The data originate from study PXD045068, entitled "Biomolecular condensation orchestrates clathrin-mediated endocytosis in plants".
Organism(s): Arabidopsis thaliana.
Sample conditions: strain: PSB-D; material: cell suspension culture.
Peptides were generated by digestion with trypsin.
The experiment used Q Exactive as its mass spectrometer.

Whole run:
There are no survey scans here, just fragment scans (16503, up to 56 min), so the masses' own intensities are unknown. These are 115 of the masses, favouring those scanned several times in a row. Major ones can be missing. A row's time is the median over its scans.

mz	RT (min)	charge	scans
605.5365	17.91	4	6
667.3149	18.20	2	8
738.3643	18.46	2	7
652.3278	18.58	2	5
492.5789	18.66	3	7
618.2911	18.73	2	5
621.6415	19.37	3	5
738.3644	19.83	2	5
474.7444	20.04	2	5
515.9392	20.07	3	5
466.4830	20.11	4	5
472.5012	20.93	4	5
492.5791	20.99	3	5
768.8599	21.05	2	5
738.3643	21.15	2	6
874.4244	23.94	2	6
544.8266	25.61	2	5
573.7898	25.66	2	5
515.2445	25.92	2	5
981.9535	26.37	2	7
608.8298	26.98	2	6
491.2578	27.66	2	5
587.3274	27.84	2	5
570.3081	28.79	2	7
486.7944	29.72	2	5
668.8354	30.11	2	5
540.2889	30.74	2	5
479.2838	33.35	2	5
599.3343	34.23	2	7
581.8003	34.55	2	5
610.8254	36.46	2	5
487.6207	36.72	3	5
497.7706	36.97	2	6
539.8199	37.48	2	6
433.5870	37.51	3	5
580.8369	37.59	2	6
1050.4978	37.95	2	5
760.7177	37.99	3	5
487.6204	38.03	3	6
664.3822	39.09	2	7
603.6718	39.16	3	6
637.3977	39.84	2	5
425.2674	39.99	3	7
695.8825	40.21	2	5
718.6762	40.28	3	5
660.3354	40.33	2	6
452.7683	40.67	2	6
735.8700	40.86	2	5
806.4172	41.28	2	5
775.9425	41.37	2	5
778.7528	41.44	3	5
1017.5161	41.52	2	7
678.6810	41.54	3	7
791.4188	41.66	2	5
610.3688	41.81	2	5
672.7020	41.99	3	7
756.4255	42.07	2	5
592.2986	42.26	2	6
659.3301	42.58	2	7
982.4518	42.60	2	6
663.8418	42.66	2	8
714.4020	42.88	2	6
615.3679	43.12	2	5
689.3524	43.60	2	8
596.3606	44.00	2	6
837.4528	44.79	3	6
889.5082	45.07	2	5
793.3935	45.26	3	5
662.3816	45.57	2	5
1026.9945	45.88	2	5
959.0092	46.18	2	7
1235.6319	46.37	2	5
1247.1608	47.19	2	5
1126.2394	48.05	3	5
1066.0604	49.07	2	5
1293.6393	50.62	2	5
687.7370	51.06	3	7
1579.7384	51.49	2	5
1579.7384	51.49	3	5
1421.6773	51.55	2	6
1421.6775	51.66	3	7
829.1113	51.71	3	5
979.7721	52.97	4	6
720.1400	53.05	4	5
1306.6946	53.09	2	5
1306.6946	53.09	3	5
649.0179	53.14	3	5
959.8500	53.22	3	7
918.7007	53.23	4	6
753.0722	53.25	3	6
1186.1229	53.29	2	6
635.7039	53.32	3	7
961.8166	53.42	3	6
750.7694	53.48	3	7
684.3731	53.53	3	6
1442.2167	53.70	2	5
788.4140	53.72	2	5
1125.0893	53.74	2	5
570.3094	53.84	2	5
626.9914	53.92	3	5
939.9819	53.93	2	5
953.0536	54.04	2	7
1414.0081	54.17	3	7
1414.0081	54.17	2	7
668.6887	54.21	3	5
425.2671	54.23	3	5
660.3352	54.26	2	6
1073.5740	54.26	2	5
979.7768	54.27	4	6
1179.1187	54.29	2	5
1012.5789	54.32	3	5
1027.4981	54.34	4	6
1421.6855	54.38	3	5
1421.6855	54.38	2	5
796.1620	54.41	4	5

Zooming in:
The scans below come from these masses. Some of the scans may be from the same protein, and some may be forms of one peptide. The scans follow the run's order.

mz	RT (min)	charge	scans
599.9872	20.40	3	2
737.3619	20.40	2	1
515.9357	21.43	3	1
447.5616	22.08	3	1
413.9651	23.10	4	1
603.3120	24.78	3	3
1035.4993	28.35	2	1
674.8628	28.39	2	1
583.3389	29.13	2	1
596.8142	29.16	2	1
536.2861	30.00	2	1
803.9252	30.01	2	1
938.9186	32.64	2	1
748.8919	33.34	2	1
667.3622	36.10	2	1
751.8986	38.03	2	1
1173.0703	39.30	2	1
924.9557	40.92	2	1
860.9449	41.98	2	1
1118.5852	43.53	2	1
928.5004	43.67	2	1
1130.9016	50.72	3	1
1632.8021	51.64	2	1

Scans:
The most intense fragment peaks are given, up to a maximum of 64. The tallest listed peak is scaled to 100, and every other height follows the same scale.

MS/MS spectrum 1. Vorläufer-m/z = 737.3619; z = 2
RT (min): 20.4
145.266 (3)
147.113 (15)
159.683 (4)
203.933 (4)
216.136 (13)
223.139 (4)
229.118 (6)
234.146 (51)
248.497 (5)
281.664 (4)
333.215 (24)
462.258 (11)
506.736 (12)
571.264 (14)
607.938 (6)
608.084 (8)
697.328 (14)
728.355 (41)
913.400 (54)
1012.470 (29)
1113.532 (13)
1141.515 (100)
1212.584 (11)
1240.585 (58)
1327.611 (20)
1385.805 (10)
What each peak is: 147.113 (y1 +K); 234.146 (y2 +S); 333.215 (y3 +V); 462.258 (y4 +E); 697.328 (b6); 913.400 (b8 +SE); 1012.470 (b9 +V); 506.736 (b9²⁺); 1141.515 (b10 +E); 571.264 (b10²⁺); 1240.585 (b11 +V); 1327.611 (b12 +S); 216.136 (y2-H2O); 1212.584 (a11); 728.355 (parent-H2O²⁺); 229.118 (internal-EV)
Candidate peptides:
1. RGPQEESEVEVSK (99%)
Protein: RAN GTPase-activating protein 1 (RANGAP1, Q9LE82)

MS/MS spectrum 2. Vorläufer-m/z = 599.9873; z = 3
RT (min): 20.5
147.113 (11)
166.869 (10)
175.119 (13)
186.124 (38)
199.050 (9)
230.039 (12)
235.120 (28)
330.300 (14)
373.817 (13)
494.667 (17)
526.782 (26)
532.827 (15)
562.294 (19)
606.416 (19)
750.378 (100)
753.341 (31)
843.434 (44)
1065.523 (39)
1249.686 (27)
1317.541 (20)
What each peak is: no ion series assigned
Candidate peptides: unknown

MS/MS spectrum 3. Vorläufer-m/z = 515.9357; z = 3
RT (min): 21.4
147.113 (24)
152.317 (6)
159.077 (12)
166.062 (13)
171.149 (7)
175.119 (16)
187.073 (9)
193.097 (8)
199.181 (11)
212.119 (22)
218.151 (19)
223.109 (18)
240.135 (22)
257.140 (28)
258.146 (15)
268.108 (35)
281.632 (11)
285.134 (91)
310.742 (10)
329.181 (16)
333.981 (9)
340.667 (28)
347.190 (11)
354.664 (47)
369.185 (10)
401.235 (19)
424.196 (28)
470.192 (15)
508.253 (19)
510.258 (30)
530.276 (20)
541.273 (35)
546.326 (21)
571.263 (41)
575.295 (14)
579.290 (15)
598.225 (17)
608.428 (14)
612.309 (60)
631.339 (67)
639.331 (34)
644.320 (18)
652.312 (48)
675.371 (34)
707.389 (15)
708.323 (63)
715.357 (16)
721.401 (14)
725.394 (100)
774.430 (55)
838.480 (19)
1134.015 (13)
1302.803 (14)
What each peak is: 147.113 (y1 +K); 218.151 (y2 +A); 347.190 (y3 +E); 541.273 (y5 +GH); 612.309 (y6 +A); 725.394 (y7 +L); 838.480 (y8 +I); 631.339 (y12²⁺); 285.134 (b2 +FH); 571.263 (b5 +SAQ); 708.323 (b6 +H); 354.664 (b6²⁺); 329.181 (y3-H2O); 707.389 (y7-H2O); 257.140 (a2); 510.258 (parent-NH3³⁺); 159.077 (internal-SA); 424.196 (internal-HSAQ)
Candidate peptides:
1. FHSAQHILAGHEAK (99%)
Protein: tRNAse Z TRZ4, mitochondrial (TRZ4, F4J1H7)
Looks chimeric with: RLMENAEEYHQK (3+, m/z 516.58): 401.235 (b3); 530.276 (b4); 575.295 (y4); 644.320 (b5); 715.357 (b6)

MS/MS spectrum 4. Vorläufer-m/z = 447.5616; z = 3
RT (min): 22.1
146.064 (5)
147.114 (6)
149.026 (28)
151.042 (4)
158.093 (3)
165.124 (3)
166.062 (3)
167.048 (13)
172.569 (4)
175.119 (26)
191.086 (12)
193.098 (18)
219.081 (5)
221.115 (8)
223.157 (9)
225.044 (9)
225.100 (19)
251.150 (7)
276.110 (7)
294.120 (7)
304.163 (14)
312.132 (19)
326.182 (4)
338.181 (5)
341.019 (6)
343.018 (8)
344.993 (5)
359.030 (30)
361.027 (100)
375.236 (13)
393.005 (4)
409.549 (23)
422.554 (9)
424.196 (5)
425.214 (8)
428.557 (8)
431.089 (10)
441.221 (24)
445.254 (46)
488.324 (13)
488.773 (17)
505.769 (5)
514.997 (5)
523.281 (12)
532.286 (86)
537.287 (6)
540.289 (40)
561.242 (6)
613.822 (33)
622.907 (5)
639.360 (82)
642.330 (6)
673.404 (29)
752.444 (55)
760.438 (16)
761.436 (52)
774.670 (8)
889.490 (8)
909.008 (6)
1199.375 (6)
What each peak is: 175.119 (y1 +R); 304.163 (y2 +E); 441.221 (y3 +H); 221.115 (y3²⁺); 540.289 (y4 +V); 639.360 (y5 +V); 752.444 (y6 +I); 445.254 (y7²⁺ +H); 488.773 (y8²⁺ +S); 532.286 (y9²⁺ +S); 613.822 (y10²⁺ +Y); 409.549 (y10³⁺); 642.330 (y11²⁺ +G); 428.557 (y11³⁺); 158.093 (y1-NH3); 424.196 (y3-NH3); 523.281 (y9-H2O²⁺); 223.157 (internal-HI-CO); 225.100 (internal-SH); 251.150 (internal-HI); 294.120 (internal-SSH-H2O); 312.132 (internal-SSH); 338.181 (internal-SHI); 425.214 (internal-SSHI)
Candidate peptides:
1. GGYSSHIVVHER (99%)
Protein: Probable cinnamyl alcohol dehydrogenase 1 (CAD1, Q9CAI3)
Looks chimeric with: MSGQITVR (2+, m/z 446.24): 219.081 (b2); 375.236 (y3); 488.324 (y4); 673.404 (y6); 760.438 (y7)

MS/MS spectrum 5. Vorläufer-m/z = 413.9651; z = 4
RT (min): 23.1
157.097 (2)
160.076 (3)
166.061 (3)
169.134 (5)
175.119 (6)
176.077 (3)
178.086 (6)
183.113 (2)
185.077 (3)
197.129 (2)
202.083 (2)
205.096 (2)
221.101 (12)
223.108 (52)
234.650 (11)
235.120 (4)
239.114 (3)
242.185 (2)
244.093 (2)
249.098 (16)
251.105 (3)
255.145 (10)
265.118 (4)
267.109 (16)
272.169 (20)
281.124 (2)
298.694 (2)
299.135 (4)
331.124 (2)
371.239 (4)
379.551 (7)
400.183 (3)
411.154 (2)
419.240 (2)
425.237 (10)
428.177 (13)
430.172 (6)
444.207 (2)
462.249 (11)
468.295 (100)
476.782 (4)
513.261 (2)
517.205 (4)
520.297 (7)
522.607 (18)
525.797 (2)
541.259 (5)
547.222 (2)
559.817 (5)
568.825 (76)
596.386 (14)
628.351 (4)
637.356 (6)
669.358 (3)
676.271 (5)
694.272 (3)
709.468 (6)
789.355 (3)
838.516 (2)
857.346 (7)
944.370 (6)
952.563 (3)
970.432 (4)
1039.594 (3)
What each peak is: 175.119 (y1 +R); 272.169 (y2 +P); 371.239 (y3 +V); 468.295 (y4 +P); 234.650 (y4²⁺); 596.386 (y5 +K); 298.694 (y5²⁺); 709.468 (y6 +L); 838.516 (y7 +E); 952.563 (y8 +N); 476.782 (y8²⁺); 1039.594 (y9 +S); 520.297 (y9²⁺); 568.825 (y10²⁺ +P); 379.551 (y10³⁺); 637.356 (y11²⁺ +H); 425.237 (y11³⁺); 522.607 (y13³⁺ +YE); 251.105 (b2 +SY); 517.205 (b4 +EH); 944.370 (b8); 255.145 (y2-NH3); 559.817 (y10-H2O²⁺); 628.351 (y11-H2O²⁺); 223.108 (a2); 169.134 (internal-PV-CO); 197.129 (internal-PV); 202.083 (internal-SN); 235.120 (internal-HP); 239.114 (internal-EH-CO); 242.185 (internal-LK); 244.093 (internal-NE); 249.098 (internal-EH-H2O); 267.109 (internal-EH); 281.124 (internal-PSN-H2O); 299.135 (internal-PSN); 331.124 (internal-SNE); 428.177 (internal-PSNE); 430.172 (internal-YEH); 444.207 (internal-SNEL); 541.259 (internal-PSNEL); 669.358 (internal-PSNELK)
Candidate peptides:
1. SYEHPSNELKPVPR (99%)
Protein: Aluminum induced protein with YGL and LRDR motifs (At3g22850, Q9LIL3)

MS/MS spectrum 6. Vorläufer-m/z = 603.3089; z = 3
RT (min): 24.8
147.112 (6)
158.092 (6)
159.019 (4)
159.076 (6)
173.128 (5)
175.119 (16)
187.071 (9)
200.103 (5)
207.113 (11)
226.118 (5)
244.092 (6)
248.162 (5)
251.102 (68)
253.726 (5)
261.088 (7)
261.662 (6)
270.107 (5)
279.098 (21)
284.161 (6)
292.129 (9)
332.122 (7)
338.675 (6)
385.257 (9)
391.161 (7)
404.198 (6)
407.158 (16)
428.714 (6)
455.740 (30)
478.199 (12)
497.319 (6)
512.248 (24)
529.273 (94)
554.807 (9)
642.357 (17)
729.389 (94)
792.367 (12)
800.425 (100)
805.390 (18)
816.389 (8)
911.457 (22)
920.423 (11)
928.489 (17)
What each peak is: no ion series assigned
Candidate peptides: no peptide assigned
A peptide near this m/z would explain some peaks: DYQASLPQER (2+, m/z 603.79): 175.119 (y1); 279.098 (b2); 407.158 (b3); 529.273 (y4); 642.357 (y5); 729.389 (y6); 800.425 (y7); 928.489 (y8)

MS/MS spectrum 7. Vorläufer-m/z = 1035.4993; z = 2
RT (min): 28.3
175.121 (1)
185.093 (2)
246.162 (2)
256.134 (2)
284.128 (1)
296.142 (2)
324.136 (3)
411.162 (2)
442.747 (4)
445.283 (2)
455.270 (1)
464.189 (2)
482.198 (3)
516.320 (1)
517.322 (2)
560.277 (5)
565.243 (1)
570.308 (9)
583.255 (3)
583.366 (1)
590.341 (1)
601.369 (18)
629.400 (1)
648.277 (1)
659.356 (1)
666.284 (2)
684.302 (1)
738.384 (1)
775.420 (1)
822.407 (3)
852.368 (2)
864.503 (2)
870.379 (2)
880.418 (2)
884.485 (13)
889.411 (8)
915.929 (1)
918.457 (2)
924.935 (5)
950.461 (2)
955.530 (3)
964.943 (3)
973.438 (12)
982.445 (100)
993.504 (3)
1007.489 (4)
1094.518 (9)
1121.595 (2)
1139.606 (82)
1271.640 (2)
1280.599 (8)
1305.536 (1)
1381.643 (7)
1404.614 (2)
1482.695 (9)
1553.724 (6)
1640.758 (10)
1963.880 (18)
What each peak is: no ion series assigned
Candidate peptides: no reliable match

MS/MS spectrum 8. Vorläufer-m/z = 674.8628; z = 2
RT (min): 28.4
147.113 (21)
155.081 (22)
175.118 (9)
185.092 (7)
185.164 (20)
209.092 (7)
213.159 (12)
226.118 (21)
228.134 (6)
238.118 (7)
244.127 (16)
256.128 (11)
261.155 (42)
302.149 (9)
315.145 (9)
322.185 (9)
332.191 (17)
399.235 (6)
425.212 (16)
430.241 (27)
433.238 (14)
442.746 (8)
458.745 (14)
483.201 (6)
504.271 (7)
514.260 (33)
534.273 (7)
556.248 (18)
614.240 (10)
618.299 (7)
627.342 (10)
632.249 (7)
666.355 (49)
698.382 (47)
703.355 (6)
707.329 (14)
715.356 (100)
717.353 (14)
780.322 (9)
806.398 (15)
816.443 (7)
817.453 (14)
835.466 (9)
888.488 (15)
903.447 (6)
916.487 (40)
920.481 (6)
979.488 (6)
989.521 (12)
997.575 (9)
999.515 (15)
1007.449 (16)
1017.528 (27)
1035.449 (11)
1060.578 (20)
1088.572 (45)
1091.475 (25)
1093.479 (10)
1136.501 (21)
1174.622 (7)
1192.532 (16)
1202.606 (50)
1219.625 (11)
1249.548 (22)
What each peak is: 147.113 (y1 +K); 261.155 (y2 +N); 332.191 (y3 +A); 433.238 (y4 +T); 504.271 (y5 +A); 835.466 (y8 +LAF); 399.235 (b3 +RIE); 514.260 (b4 +D); 627.342 (b5 +L); 698.382 (b6 +A); 916.487 (b8 +FA); 458.745 (b8²⁺); 1017.528 (b9 +T); 1088.572 (b10 +A); 1202.606 (b11 +N); 244.127 (y2-NH3); 817.453 (y8-H2O); 1174.622 (y11-H2O); 999.515 (b9-H2O); 888.488 (a8); 1060.578 (a10); 666.355 (parent-NH3²⁺)
Candidate peptides:
1. RIEDLAFATANK (99%)
Protein: RAN GTPase-activating protein 1 (RANGAP1, Q9LE82)

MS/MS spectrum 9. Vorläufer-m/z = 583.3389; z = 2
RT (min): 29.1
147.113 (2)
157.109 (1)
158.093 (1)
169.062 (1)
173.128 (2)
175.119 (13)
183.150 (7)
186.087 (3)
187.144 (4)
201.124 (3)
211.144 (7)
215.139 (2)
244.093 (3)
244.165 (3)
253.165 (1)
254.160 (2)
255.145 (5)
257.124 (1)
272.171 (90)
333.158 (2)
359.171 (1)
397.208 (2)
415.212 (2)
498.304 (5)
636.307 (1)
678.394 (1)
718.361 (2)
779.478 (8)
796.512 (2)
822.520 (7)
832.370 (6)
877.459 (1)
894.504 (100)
What each peak is: 175.119 (y1 +R); 272.171 (y2 +P); 498.304 (b4); 779.478 (b7 +PLA); 894.504 (b8 +D); 157.109 (y1-H2O); 158.093 (y1-NH3); 254.160 (y2-H2O); 255.145 (y2-NH3); 201.124 (a2); 183.150 (internal-PL-CO); 211.144 (internal-PL); 397.208 (internal-PLAD)
Candidate peptides:
1. DLLRPLADPR (90%)
Protein: RAN GTPase-activating protein 1 (RANGAP1, Q9LE82)

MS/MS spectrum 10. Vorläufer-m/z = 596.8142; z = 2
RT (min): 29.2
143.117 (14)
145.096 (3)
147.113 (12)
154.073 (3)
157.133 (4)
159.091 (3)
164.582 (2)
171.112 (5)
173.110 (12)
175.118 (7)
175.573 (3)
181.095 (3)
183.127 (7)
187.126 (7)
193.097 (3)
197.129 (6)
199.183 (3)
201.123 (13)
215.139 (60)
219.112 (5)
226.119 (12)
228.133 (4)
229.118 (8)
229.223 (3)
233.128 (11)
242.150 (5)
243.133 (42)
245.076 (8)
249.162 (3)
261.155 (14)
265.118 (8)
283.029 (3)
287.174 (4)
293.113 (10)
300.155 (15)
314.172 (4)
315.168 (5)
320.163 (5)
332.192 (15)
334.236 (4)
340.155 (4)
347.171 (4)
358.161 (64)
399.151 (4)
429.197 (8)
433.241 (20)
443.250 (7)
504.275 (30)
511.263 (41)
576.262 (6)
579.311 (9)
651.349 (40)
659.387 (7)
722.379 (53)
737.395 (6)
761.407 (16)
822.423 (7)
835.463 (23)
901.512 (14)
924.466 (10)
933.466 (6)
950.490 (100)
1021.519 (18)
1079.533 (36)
Relative to scan 8, this peptide measures about 156.10 Da lighter. The peaks in common include scan 8's y1, y2, y3, y4, y5 and y8. Shifted by that mass: that scan's b3 to 243.133 (b2 here), b4 to 358.161 (b3 here).
What each peak is: 147.113 (y1 +K); 261.155 (y2 +N); 332.192 (y3 +A); 433.241 (y4 +T); 504.275 (y5 +A); 651.349 (y6 +F); 722.379 (y7 +A); 835.463 (y8 +L); 950.490 (y9 +D); 1079.533 (y10 +E); 243.133 (b2 +IE); 358.161 (b3 +D); 315.168 (y3-NH3); 933.466 (y9-NH3); 215.139 (a2); 201.123 (internal-DL-CO); 219.112 (internal-AF); 229.118 (internal-DL); 245.076 (internal-ED); 300.155 (internal-DLA); 429.197 (internal-EDLA)
Candidate peptides:
1. IEDLAFATANK (99%)
Protein: RAN GTPase-activating protein 1 (RANGAP1, Q9LE82)

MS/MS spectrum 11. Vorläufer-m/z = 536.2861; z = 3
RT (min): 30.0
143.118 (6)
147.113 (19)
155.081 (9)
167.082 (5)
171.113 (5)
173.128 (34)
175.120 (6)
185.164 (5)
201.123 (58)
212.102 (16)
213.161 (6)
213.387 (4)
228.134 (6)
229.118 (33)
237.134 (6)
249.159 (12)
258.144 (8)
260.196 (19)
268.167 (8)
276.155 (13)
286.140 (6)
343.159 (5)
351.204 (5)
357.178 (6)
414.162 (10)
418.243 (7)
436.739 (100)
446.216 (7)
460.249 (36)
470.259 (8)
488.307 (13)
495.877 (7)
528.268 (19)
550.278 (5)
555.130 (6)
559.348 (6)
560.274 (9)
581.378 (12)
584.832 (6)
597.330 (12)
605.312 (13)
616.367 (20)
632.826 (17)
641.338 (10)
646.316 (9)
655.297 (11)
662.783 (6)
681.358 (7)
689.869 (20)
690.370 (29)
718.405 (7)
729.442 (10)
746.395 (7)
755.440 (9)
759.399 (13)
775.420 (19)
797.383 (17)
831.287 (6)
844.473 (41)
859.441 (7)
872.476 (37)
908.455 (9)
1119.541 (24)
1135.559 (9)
What each peak is: 147.113 (y1 +K); 260.196 (y2 +I); 488.307 (y4 +VE); 641.338 (y11²⁺); 689.869 (y12²⁺ +P); 460.249 (y12³⁺); 229.118 (b2 +VE); 1119.541 (b10); 560.274 (b10²⁺); 632.826 (y11-NH3²⁺); 681.358 (y12-NH3²⁺); 201.123 (a2); 357.178 (internal-DLQ); 414.162 (internal-PNSD); 690.370 (y12²⁺ iso1)
Candidate peptides:
1. VEPNSDLQHVVEIK (90%)
Protein: Methionine aminopeptidase 1A (MAP1A, Q9SLN5)

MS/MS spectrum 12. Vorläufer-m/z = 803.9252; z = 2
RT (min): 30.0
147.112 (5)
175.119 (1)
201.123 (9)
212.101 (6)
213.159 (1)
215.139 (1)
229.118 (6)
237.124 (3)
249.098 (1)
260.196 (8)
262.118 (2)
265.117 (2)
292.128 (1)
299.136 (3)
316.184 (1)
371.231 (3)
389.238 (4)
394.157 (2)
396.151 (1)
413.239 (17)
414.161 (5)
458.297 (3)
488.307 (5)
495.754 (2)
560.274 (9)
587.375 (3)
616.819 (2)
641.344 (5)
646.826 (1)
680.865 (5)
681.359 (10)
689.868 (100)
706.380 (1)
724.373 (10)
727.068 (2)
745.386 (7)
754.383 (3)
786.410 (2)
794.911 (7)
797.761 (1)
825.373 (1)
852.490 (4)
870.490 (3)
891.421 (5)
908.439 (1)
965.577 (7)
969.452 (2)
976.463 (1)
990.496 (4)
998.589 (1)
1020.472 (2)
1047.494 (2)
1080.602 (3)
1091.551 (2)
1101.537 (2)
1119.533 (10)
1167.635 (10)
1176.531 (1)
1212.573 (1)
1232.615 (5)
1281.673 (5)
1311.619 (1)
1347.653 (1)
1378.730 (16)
Same neutral mass as scan 11, at another charge and at about the same time. The peaks in common include scan 11's b2, b10, b10²⁺, y1, y2, y4, y11²⁺ and y12²⁺.
What each peak is: 147.112 (y1 +K); 260.196 (y2 +I); 389.238 (y3 +E); 488.307 (y4 +V); 587.375 (y5 +V); 852.490 (y7 +QH); 965.577 (y8 +L); 1080.602 (y9 +D); 1167.635 (y10 +S); 1281.673 (y11 +N); 641.344 (y11²⁺); 1378.730 (y12 +P); 689.868 (y12²⁺); 754.383 (y13²⁺ +E); 229.118 (b2 +VE); 1020.472 (b9); 1119.533 (b10 +V); 560.274 (b10²⁺); 1347.653 (b12 +VE); 371.231 (y3-H2O); 680.865 (y12-H2O²⁺); 681.359 (y12-NH3²⁺); 745.386 (y13-H2O²⁺); 1101.537 (b10-H2O); 201.123 (a2); 1091.551 (a10); 794.911 (parent-H2O²⁺); 212.101 (internal-PN); 299.136 (internal-PNS); 414.161 (internal-PNSD)
Candidate peptides:
1. VEPNSDLQHVVEIK (99%)
Protein: Methionine aminopeptidase 1A (MAP1A, Q9SLN5)
Looks chimeric with: ETHGESAITQTGVVKPESVPTLK (3+, m/z 803.43): 458.297 (y4); 825.373 (b8); 870.490 (y8); 998.589 (y9); 1311.619 (b13)

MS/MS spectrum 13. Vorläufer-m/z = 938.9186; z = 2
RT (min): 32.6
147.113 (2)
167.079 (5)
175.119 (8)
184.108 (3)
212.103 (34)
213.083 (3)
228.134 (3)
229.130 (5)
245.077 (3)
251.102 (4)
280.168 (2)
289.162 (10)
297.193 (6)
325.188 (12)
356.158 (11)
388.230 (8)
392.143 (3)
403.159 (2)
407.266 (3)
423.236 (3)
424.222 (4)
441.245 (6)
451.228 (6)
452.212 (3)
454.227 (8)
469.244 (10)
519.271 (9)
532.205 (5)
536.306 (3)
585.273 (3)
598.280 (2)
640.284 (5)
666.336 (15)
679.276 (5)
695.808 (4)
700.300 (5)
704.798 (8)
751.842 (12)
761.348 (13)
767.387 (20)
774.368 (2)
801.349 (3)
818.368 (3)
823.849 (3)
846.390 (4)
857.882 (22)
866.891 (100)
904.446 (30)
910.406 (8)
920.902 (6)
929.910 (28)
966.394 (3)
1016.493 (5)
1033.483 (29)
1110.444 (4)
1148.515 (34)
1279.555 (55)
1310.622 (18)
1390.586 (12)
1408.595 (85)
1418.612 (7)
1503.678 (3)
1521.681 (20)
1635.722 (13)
What each peak is: 175.119 (y1 +R); 289.162 (y2 +N); 388.230 (y3 +V); 519.271 (y4 +M); 666.336 (y5 +F); 767.387 (y6 +T); 904.446 (y7 +H); 1033.483 (y8 +E); 1148.515 (y9 +D); 1279.555 (y10 +M); 640.284 (y10²⁺); 1408.595 (y11 +E); 704.798 (y11²⁺); 1521.681 (y12 +I); 761.348 (y12²⁺); 1635.722 (y13 +N); 818.368 (y13²⁺); 866.891 (y14²⁺ +P); 910.406 (y15²⁺ +S); 356.158 (b4); 469.244 (b5 +I); 598.280 (b6 +E); 1110.444 (b10); 1390.586 (y11-H2O); 695.808 (y11-H2O²⁺); 1503.678 (y12-H2O); 857.882 (y14-H2O²⁺); 451.228 (b5-H2O); 452.212 (b5-NH3); 441.245 (a5); 929.910 (parent-H2O²⁺); 184.108 (internal-PN-CO); 212.103 (internal-PN); 228.134 (internal-NI); 245.077 (internal-DE); 325.188 (internal-PNI); 454.227 (internal-PNIE); 585.273 (internal-PNIEM); 700.300 (internal-PNIEMD)
Candidate peptides:
1. GSPNIEMDEHTFMVNR (99%)
Protein: Phosphoenolpyruvate carboxykinase (ATP) 1 (PCK1, Q9T074)

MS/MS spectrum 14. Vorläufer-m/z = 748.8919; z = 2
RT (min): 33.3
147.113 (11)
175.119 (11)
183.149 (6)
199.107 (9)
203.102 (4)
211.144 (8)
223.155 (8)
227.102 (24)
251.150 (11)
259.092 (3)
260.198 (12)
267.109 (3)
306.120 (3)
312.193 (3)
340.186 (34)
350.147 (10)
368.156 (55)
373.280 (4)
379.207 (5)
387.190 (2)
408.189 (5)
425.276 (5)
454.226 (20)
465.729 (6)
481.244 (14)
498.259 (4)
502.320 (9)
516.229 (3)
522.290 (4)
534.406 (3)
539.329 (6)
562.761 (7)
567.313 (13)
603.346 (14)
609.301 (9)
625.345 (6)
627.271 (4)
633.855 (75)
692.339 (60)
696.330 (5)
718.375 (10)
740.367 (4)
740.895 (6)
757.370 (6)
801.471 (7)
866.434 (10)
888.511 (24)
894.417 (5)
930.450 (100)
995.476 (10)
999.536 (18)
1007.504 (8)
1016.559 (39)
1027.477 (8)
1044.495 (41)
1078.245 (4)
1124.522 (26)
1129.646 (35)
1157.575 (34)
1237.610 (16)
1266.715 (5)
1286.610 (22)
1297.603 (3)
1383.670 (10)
What each peak is: no ion series assigned
Candidate peptides: unassigned
A peptide near this m/z would explain some peaks: TEHIQSGLEELIK (2+, m/z 748.90): 147.113 (y1); 260.198 (y2); 368.156 (b3); 373.280 (y3); 481.244 (b4); 502.320 (y4); 609.301 (b5); 696.330 (b6); 801.471 (y7); 866.434 (b8); 995.476 (b9); 1016.559 (y9); 1124.522 (b10); 1129.646 (y10); 1237.610 (b11)

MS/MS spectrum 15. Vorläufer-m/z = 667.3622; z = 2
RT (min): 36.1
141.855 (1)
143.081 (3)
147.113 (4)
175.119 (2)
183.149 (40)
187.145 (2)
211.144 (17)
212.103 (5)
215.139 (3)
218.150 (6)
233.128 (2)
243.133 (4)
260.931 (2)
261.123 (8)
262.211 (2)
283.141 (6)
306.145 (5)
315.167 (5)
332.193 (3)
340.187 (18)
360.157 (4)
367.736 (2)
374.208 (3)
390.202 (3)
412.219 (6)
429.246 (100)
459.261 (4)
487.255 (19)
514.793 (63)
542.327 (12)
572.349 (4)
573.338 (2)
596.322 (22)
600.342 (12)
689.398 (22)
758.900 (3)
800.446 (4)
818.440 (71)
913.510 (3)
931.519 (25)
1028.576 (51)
What each peak is: 147.113 (y1 +K); 218.150 (y2 +A); 332.193 (y3 +N); 429.246 (y4 +P); 542.327 (y5 +I); 689.398 (y6 +F); 818.440 (y7 +E); 931.519 (y8 +I); 1028.576 (y9 +P); 514.793 (y9²⁺); 596.322 (y10²⁺ +Y); 143.081 (b2 +AA); 306.145 (b3 +Y); 315.167 (y3-NH3); 412.219 (y4-NH3); 913.510 (y8-H2O); 183.149 (internal-PI-CO); 211.144 (internal-PI); 212.103 (internal-PN); 215.139 (internal-IE-CO); 233.128 (internal-YP-CO); 243.133 (internal-IE); 261.123 (internal-YP); 283.141 (internal-PNA); 340.187 (internal-PIE); 374.208 (internal-YPI); 390.202 (internal-IEF); 487.255 (internal-PIEF); 600.342 (internal-PIEFI)
Candidate peptides:
1. AAYPIEFIPNAK (99%)
Protein: Phosphoenolpyruvate carboxykinase (ATP) 1 (PCK1, Q9T074)

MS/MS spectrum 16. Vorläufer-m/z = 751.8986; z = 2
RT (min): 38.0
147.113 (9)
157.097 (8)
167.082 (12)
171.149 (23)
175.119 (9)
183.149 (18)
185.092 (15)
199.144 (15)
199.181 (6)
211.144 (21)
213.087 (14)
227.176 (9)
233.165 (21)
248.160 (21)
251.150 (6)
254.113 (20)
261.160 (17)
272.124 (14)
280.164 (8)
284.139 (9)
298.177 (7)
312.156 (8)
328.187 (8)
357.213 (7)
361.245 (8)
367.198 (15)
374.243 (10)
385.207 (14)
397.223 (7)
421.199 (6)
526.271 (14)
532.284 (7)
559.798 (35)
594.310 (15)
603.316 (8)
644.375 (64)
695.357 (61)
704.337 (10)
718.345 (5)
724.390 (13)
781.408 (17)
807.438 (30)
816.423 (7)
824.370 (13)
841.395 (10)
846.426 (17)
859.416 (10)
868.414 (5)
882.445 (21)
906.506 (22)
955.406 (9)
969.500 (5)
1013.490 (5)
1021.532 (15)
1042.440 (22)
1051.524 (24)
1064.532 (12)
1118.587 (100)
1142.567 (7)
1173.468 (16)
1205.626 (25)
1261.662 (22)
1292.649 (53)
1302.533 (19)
What each peak is: 147.113 (y1 +K); 248.160 (y2 +T); 361.245 (y3 +L); 644.375 (y5 +PW); 807.438 (y6 +Y); 906.506 (y7 +V); 1021.532 (y8 +D); 1118.587 (y9 +P); 559.798 (y9²⁺); 1205.626 (y10 +S); 603.316 (y10²⁺); 1292.649 (y11 +S); 695.357 (y12²⁺ +P); 211.144 (b2 +LP); 298.177 (b3 +S); 385.207 (b4 +S); 859.416 (b8); 594.310 (y10-H2O²⁺); 280.164 (b3-H2O); 367.198 (b4-H2O); 183.149 (a2); 357.213 (a4); 157.097 (internal-PS-CO); 167.082 (internal-PS-H2O); 185.092 (internal-PS); 213.087 (internal-PD); 254.113 (internal-PSS-H2O); 272.124 (internal-PSS); 284.139 (internal-PW); 312.156 (internal-PDV); 397.223 (internal-PWL)
Candidate peptides:
1. LPSSPDVYPWLTK (99%)
Protein: Methionine aminopeptidase 1A (MAP1A, Q9SLN5)

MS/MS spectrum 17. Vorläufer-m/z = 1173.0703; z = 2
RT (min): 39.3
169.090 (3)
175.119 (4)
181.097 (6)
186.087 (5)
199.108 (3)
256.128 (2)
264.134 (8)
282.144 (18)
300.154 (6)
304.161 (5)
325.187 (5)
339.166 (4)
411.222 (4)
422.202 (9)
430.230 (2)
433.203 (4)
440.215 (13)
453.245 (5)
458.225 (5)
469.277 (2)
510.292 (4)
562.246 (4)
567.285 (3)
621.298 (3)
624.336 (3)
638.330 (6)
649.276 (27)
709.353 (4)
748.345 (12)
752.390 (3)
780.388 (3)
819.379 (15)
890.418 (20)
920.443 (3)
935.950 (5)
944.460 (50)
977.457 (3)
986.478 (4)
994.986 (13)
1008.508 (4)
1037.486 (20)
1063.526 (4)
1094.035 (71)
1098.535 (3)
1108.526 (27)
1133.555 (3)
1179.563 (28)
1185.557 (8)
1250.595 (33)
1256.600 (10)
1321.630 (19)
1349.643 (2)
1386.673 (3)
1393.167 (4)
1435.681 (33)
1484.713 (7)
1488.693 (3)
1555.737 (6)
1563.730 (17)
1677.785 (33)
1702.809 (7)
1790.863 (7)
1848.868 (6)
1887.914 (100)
What each peak is: 175.119 (y1 +R); 304.161 (y2 +E); 433.203 (y3 +E); 562.246 (y4 +E); 649.276 (y5 +S); 748.345 (y6 +V); 819.379 (y7 +A); 890.418 (y8 +A); 1037.486 (y9 +F); 1108.526 (y10 +A); 1179.563 (y11 +A); 1250.595 (y12 +A); 1321.630 (y13 +A); 1435.681 (y14 +N); 1563.730 (y15 +Q); 1677.785 (y16 +N); 1790.863 (y17 +I); 1887.914 (y18 +P); 944.460 (y18²⁺); 994.986 (y19²⁺ +T); 1094.035 (y21²⁺ +PT); 256.128 (b3 +SAP); 458.225 (b5 +TT); 935.950 (y18-NH3²⁺); 986.478 (y19-NH3²⁺); 339.166 (b4-H2O); 440.215 (b5-H2O); 430.230 (a5); 181.097 (internal-PT-H2O); 186.087 (internal-NA); 199.108 (internal-PT); 282.144 (internal-PTT-H2O); 300.154 (internal-PTT); 325.187 (internal-PIN); 453.245 (internal-PINQ); 510.292 (internal-PTTPI); 567.285 (internal-PINQN); 624.336 (internal-PTTPIN)
Candidate peptides:
1. SAPTTPINQNAAAAFAAVSEEER (99%)
Protein: Phosphoenolpyruvate carboxykinase (ATP) 1 (PCK1, Q9T074)

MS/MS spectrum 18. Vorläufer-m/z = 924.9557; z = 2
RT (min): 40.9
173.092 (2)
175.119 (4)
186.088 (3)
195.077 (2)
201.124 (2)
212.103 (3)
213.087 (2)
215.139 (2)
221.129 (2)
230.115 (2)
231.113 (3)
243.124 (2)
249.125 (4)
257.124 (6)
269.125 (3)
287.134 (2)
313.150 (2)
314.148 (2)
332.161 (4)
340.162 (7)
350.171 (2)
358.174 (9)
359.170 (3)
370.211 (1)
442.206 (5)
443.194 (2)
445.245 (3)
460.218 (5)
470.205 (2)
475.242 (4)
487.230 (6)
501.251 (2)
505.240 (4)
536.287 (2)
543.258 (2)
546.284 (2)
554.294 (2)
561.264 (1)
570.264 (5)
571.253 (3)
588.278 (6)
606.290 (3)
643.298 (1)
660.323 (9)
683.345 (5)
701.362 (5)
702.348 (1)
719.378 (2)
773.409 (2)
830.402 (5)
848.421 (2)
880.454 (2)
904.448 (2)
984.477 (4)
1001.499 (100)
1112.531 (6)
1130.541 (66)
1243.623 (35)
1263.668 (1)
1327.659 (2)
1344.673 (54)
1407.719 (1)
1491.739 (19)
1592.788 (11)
What each peak is: 175.119 (y1 +R); 475.242 (y4 +GGW); 546.284 (y5 +A); 660.323 (y6 +N); 773.409 (y7 +I); 904.448 (y8 +M); 1001.499 (y9 +P); 501.251 (y9²⁺); 1130.541 (y10 +E); 1243.623 (y11 +I); 1344.673 (y12 +T); 1491.739 (y13 +F); 1592.788 (y14 +T); 257.124 (b3 +AGQ); 358.174 (b4 +T); 505.240 (b5 +F); 606.290 (b6 +T); 719.378 (b7 +I); 848.421 (b8 +E); 643.298 (y6-NH3); 984.477 (y9-NH3); 1112.531 (y10-H2O); 1327.659 (y12-NH3); 340.162 (b4-H2O); 487.230 (b5-H2O); 588.278 (b6-H2O); 701.362 (b7-H2O); 702.348 (b7-NH3); 830.402 (b8-H2O); 186.088 (internal-GQ); 212.103 (internal-QT-H2O); 215.139 (internal-TI); 221.129 (internal-TF-CO); 230.115 (internal-QT); 231.113 (internal-TF-H2O); 249.125 (internal-TF); 269.125 (internal-GQT-H2O); 287.134 (internal-GQT); 332.161 (internal-TFT-H2O); 350.171 (internal-TFT)
Candidate peptides:
1. AGQTFTIEPMINAGGWR (99%)
Protein: Methionine aminopeptidase 1A (MAP1A, Q9SLN5)

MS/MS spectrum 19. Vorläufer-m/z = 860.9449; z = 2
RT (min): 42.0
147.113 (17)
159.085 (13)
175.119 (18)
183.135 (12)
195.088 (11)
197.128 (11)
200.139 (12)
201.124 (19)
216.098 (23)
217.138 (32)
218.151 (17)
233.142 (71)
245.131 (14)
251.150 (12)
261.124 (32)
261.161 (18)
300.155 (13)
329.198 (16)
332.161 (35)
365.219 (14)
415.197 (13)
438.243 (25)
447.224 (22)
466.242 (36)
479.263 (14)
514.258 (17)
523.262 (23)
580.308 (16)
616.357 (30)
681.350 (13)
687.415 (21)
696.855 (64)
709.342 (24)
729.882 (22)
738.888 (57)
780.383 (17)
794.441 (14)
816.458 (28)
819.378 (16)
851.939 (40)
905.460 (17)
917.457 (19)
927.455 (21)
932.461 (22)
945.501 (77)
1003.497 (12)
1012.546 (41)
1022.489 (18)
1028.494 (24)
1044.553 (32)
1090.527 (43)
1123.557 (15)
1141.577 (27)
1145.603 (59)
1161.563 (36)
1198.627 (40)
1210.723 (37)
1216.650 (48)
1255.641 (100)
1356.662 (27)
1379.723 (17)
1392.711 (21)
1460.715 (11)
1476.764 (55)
What each peak is: 175.119 (y1 +R); 687.415 (y7); 816.458 (y8 +E); 945.501 (y9 +E); 1145.603 (y11 +TV); 1216.650 (y12 +A); 1379.723 (y13 +Y); 1476.764 (y14 +P); 738.888 (y14²⁺); 245.131 (b2 +MI); 681.350 (y13-H2O²⁺); 729.882 (y14-H2O²⁺); 217.138 (a2); 851.939 (parent-H2O²⁺); 332.161 (internal-PYA)
Candidate peptides:
1. MIPYATVEEASIALGR (90%)
Protein: Methylsterol monooxygenase 1-1 (SMO1-1, Q8L7W5)
Looks chimeric with: FLADLASAIDEEDIAK (2+, m/z 860.94): 147.113 (y1); 218.151 (y2); 261.161 (b2); 447.224 (b4); 819.378 (y7); 932.461 (y8); 1003.497 (y9); 1090.527 (y10); 1161.563 (y11); 1460.715 (y14)

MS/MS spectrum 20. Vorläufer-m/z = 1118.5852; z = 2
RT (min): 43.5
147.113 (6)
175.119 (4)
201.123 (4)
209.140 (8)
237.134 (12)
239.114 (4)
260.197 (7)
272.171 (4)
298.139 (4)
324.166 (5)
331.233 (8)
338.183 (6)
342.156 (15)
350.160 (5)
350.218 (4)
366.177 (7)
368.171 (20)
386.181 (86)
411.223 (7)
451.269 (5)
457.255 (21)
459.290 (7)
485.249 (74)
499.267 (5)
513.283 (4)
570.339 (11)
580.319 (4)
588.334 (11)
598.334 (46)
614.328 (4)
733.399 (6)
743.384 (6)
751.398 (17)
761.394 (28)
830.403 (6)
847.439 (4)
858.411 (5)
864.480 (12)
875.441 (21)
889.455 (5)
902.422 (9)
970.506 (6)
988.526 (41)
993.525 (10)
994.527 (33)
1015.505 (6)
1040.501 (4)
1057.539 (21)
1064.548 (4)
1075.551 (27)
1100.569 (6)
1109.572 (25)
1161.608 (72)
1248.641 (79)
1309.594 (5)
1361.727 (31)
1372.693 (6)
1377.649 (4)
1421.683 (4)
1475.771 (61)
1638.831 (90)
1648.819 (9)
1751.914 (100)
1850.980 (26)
What each peak is: 147.113 (y1 +K); 260.197 (y2 +I); 331.233 (y3 +A); 459.290 (y4 +Q); 588.334 (y5 +E); 751.398 (y6 +Y); 864.480 (y7 +L); 993.525 (y8 +E); 1064.548 (y9 +A); 1161.608 (y10 +P); 1248.641 (y11 +S); 1361.727 (y12 +L); 1475.771 (y13 +N); 1638.831 (y14 +Y); 1751.914 (y15 +L); 1850.980 (y16 +V); 994.527 (y17²⁺ +H); 386.181 (b3 +FTH); 485.249 (b4 +V); 598.334 (b5 +L); 761.394 (b6 +Y); 875.441 (b7 +N); 988.526 (b8 +L); 1075.551 (b9 +S); 1372.693 (b12 +PAE); 743.384 (b13²⁺ +L); 1648.819 (b14 +Y); 368.171 (b3-H2O); 580.319 (b5-H2O); 858.411 (b7-NH3); 970.506 (b8-H2O); 1057.539 (b9-H2O); 457.255 (a4); 570.339 (a5); 733.399 (a6); 847.439 (a7); 1109.572 (parent-H2O²⁺); 201.123 (internal-LS); 209.140 (internal-HV-CO); 237.134 (internal-HV); 239.114 (internal-TH); 298.139 (internal-PAE); 338.183 (internal-THV); 350.218 (internal-HVL); 411.223 (internal-PAEL); 451.269 (internal-THVL); 513.283 (internal-HVLY)
Candidate peptides:
1. FTHVLYNLSPAELYEQAIK (99%)
Protein: Phosphoenolpyruvate carboxykinase (ATP) 1 (PCK1, Q9T074)

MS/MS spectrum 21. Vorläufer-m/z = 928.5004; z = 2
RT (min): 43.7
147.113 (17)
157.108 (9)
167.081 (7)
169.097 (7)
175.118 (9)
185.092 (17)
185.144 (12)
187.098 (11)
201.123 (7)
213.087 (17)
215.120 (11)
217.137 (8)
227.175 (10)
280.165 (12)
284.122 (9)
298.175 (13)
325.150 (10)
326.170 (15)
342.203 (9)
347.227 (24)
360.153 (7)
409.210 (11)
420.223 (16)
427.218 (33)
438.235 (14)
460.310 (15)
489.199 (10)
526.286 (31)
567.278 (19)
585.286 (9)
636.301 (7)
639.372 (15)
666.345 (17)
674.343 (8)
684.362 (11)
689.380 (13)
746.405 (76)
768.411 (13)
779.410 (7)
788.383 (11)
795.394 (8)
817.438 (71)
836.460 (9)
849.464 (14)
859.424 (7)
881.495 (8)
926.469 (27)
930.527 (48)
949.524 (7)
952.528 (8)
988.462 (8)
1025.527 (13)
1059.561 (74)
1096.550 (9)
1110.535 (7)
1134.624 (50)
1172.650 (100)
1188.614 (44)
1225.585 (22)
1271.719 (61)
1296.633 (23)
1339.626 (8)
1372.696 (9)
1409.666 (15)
What each peak is: 147.113 (y1 +K); 347.227 (y3 +TV); 460.310 (y4 +I); 689.380 (y6 +ND); 746.405 (y7 +G); 817.438 (y8 +A); 930.527 (y9 +L); 1059.561 (y10 +E); 1172.650 (y11 +L); 1271.719 (y12 +V); 849.464 (y16²⁺); 585.286 (b6); 684.362 (b7 +V); 926.469 (b9 +LE); 325.150 (b4-H2O); 438.235 (b5-H2O); 567.278 (b6-H2O); 666.345 (b7-H2O); 167.081 (internal-PS-H2O); 169.097 (internal-AP); 185.092 (internal-PS); 201.123 (internal-SL); 280.165 (internal-PSL-H2O); 298.175 (internal-PSL); 342.203 (internal-LEV); 427.218 (internal-PSLE); 526.286 (internal-PSLEV); 639.372 (internal-PSLEVL)
Candidate peptides:
1. SAPSLEVLELAGNDITVK (99%)
Protein: RAN GTPase-activating protein 1 (RANGAP1, Q9LE82)

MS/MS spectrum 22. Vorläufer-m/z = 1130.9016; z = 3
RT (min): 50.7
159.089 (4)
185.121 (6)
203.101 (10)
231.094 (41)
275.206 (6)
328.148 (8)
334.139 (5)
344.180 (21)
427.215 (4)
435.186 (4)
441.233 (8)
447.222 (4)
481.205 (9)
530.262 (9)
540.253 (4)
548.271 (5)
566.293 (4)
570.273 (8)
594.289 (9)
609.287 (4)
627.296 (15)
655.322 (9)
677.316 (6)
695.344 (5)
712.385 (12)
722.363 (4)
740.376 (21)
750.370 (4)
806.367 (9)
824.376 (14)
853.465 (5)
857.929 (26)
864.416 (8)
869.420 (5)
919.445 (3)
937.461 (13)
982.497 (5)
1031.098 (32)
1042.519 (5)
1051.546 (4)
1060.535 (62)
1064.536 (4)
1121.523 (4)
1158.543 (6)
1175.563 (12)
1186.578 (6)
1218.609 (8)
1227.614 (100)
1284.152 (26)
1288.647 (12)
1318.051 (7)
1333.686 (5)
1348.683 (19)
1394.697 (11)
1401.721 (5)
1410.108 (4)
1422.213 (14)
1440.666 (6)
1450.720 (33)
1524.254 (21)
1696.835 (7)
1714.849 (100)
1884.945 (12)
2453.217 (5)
What each peak is: 275.206 (y2 +KK); 750.370 (y6); 864.416 (y7 +N); 1060.535 (y9 +PV); 1175.563 (y10 +D); 1288.647 (y11 +L); 1401.721 (y12 +I); 1714.849 (y15 +PSE); 857.929 (y15²⁺); 1884.945 (y17 +GI); 1227.614 (y22²⁺); 1284.152 (y23²⁺ +I); 1348.683 (y24²⁺ +E); 1422.213 (y25²⁺ +F); 1450.720 (y26²⁺ +G); 1524.254 (y27²⁺ +F); 231.094 (b2 +TE); 344.180 (b3 +I); 548.271 (b5 +FG); 695.344 (b6 +F); 824.376 (b7 +E); 937.461 (b8 +I); 1042.519 (y9-H2O); 1158.543 (y10-NH3); 1696.835 (y15-H2O); 1218.609 (y22-H2O²⁺); 530.262 (b5-H2O); 677.316 (b6-H2O); 806.367 (b7-H2O); 919.445 (b8-H2O); 203.101 (a2); 328.148 (internal-PTE); 334.139 (internal-GFE); 427.215 (internal-IPSE); 441.233 (internal-EIPT); 447.222 (internal-EIFG); 481.205 (internal-FGFE); 570.273 (internal-PTEIE); 627.296 (internal-PTEIEG); 655.322 (internal-PSEILD); 159.089 (W immonium)
Candidate peptides:
1. TEIFGFEIPTEIEGIPSEILDPVNSWSDKK (99%)
Protein: Phosphoenolpyruvate carboxykinase (ATP) 1 (PCK1, Q9T074)

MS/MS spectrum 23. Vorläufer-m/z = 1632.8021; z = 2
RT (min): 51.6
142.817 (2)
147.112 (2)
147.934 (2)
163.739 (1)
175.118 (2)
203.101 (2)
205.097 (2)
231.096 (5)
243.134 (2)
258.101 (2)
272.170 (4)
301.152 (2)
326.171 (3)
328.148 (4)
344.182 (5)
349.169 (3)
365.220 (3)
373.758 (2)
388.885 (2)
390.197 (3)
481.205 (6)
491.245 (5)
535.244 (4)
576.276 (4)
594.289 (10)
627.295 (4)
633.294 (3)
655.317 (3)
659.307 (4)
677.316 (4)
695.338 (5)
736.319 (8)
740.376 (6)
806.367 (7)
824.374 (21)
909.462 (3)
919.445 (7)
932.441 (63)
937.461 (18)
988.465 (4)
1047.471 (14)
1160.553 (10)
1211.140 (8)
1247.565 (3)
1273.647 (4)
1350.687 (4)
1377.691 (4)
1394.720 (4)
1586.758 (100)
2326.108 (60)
What each peak is: 147.112 (y1 +K); 349.169 (y3 +SD); 535.244 (y4 +W); 736.319 (y6 +NS); 932.441 (y8 +PV); 1047.471 (y9 +D); 1160.553 (y10 +L); 1273.647 (y11 +I); 1586.758 (y14 +PSE); 2326.108 (y21); 231.096 (b2 +TE); 344.182 (b3 +I); 491.245 (b4 +F); 695.338 (b6 +GF); 824.374 (b7 +E); 937.461 (b8 +I); 1377.691 (b12); 326.171 (b3-H2O); 677.316 (b6-H2O); 806.367 (b7-H2O); 919.445 (b8-H2O); 203.101 (a2); 909.462 (a8); 205.097 (internal-FG); 243.134 (internal-EI); 328.148 (internal-PTE); 390.197 (internal-EIF); 481.205 (internal-FGFE); 627.295 (internal-PTEIEG)
Candidate peptides:
1. TEIFGFEIPTEIEGIPSEILDPVNSWSDK via the M+2 peak (99%)
Protein: Phosphoenolpyruvate carboxykinase (ATP) 1 (PCK1, Q9T074)

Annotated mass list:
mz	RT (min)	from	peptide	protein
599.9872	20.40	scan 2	not assigned	-
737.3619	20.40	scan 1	RGPQEESEVEVSK	RANGAP1
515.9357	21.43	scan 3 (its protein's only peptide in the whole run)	FHSAQHILAGHEAK	TRZ4 (rests on one peptide)
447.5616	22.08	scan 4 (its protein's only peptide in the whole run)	GGYSSHIVVHER	CAD1 (rests on one peptide)
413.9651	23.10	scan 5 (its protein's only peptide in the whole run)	SYEHPSNELKPVPR	Aluminum induced protein with YGL and LRDR motifs (Q9LIL3) (rests on one peptide)
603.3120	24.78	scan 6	not assigned	-
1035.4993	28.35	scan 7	not assigned	-
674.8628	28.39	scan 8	RIEDLAFATANK	RANGAP1
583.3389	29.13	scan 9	DLLRPLADPR	RANGAP1
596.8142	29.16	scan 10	IEDLAFATANK	RANGAP1
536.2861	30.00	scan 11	VEPNSDLQHVVEIK	MAP1A
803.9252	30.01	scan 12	VEPNSDLQHVVEIK	MAP1A
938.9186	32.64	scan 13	GSPNIEMDEHTFMVNR	PCK1
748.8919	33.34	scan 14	not assigned	-
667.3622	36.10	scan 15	AAYPIEFIPNAK	PCK1
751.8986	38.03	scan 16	LPSSPDVYPWLTK	MAP1A
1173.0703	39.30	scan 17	SAPTTPINQNAAAAFAAVSEEER	PCK1
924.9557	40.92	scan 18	AGQTFTIEPMINAGGWR	MAP1A
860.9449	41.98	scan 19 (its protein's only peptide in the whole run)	MIPYATVEEASIALGR	SMO1-1 (rests on one peptide)
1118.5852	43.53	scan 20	FTHVLYNLSPAELYEQAIK	PCK1
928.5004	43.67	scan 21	SAPSLEVLELAGNDITVK	RANGAP1
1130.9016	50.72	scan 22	TEIFGFEIPTEIEGIPSEILDPVNSWSDKK	PCK1
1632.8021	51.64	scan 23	TEIFGFEIPTEIEGIPSEILDPVNSWSDK via the M+2 peak	PCK1

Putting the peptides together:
- Scans 1, 8, 9, 10 and 21: 5 peptides of RAN GTPase-activating protein 1 (RANGAP1, Q9LE82). These scans cover residues 60-71, 102-114, 137-146 and 376-393 of its 535 residues.
- Scans 11, 12, 16 and 18: 3 peptides of Methionine aminopeptidase 1A (MAP1A, Q9SLN5). These scans cover residues 129-142, 331-347 and 386-398 of its 398 residues.
- Scans 13, 15, 17, 20, 22 and 23: 6 peptides of Phosphoenolpyruvate carboxykinase (ATP) 1 (PCK1, Q9T074). These scans cover residues 62-84, 148-166, 211-226, 456-467 and 600-629 of its 671 residues.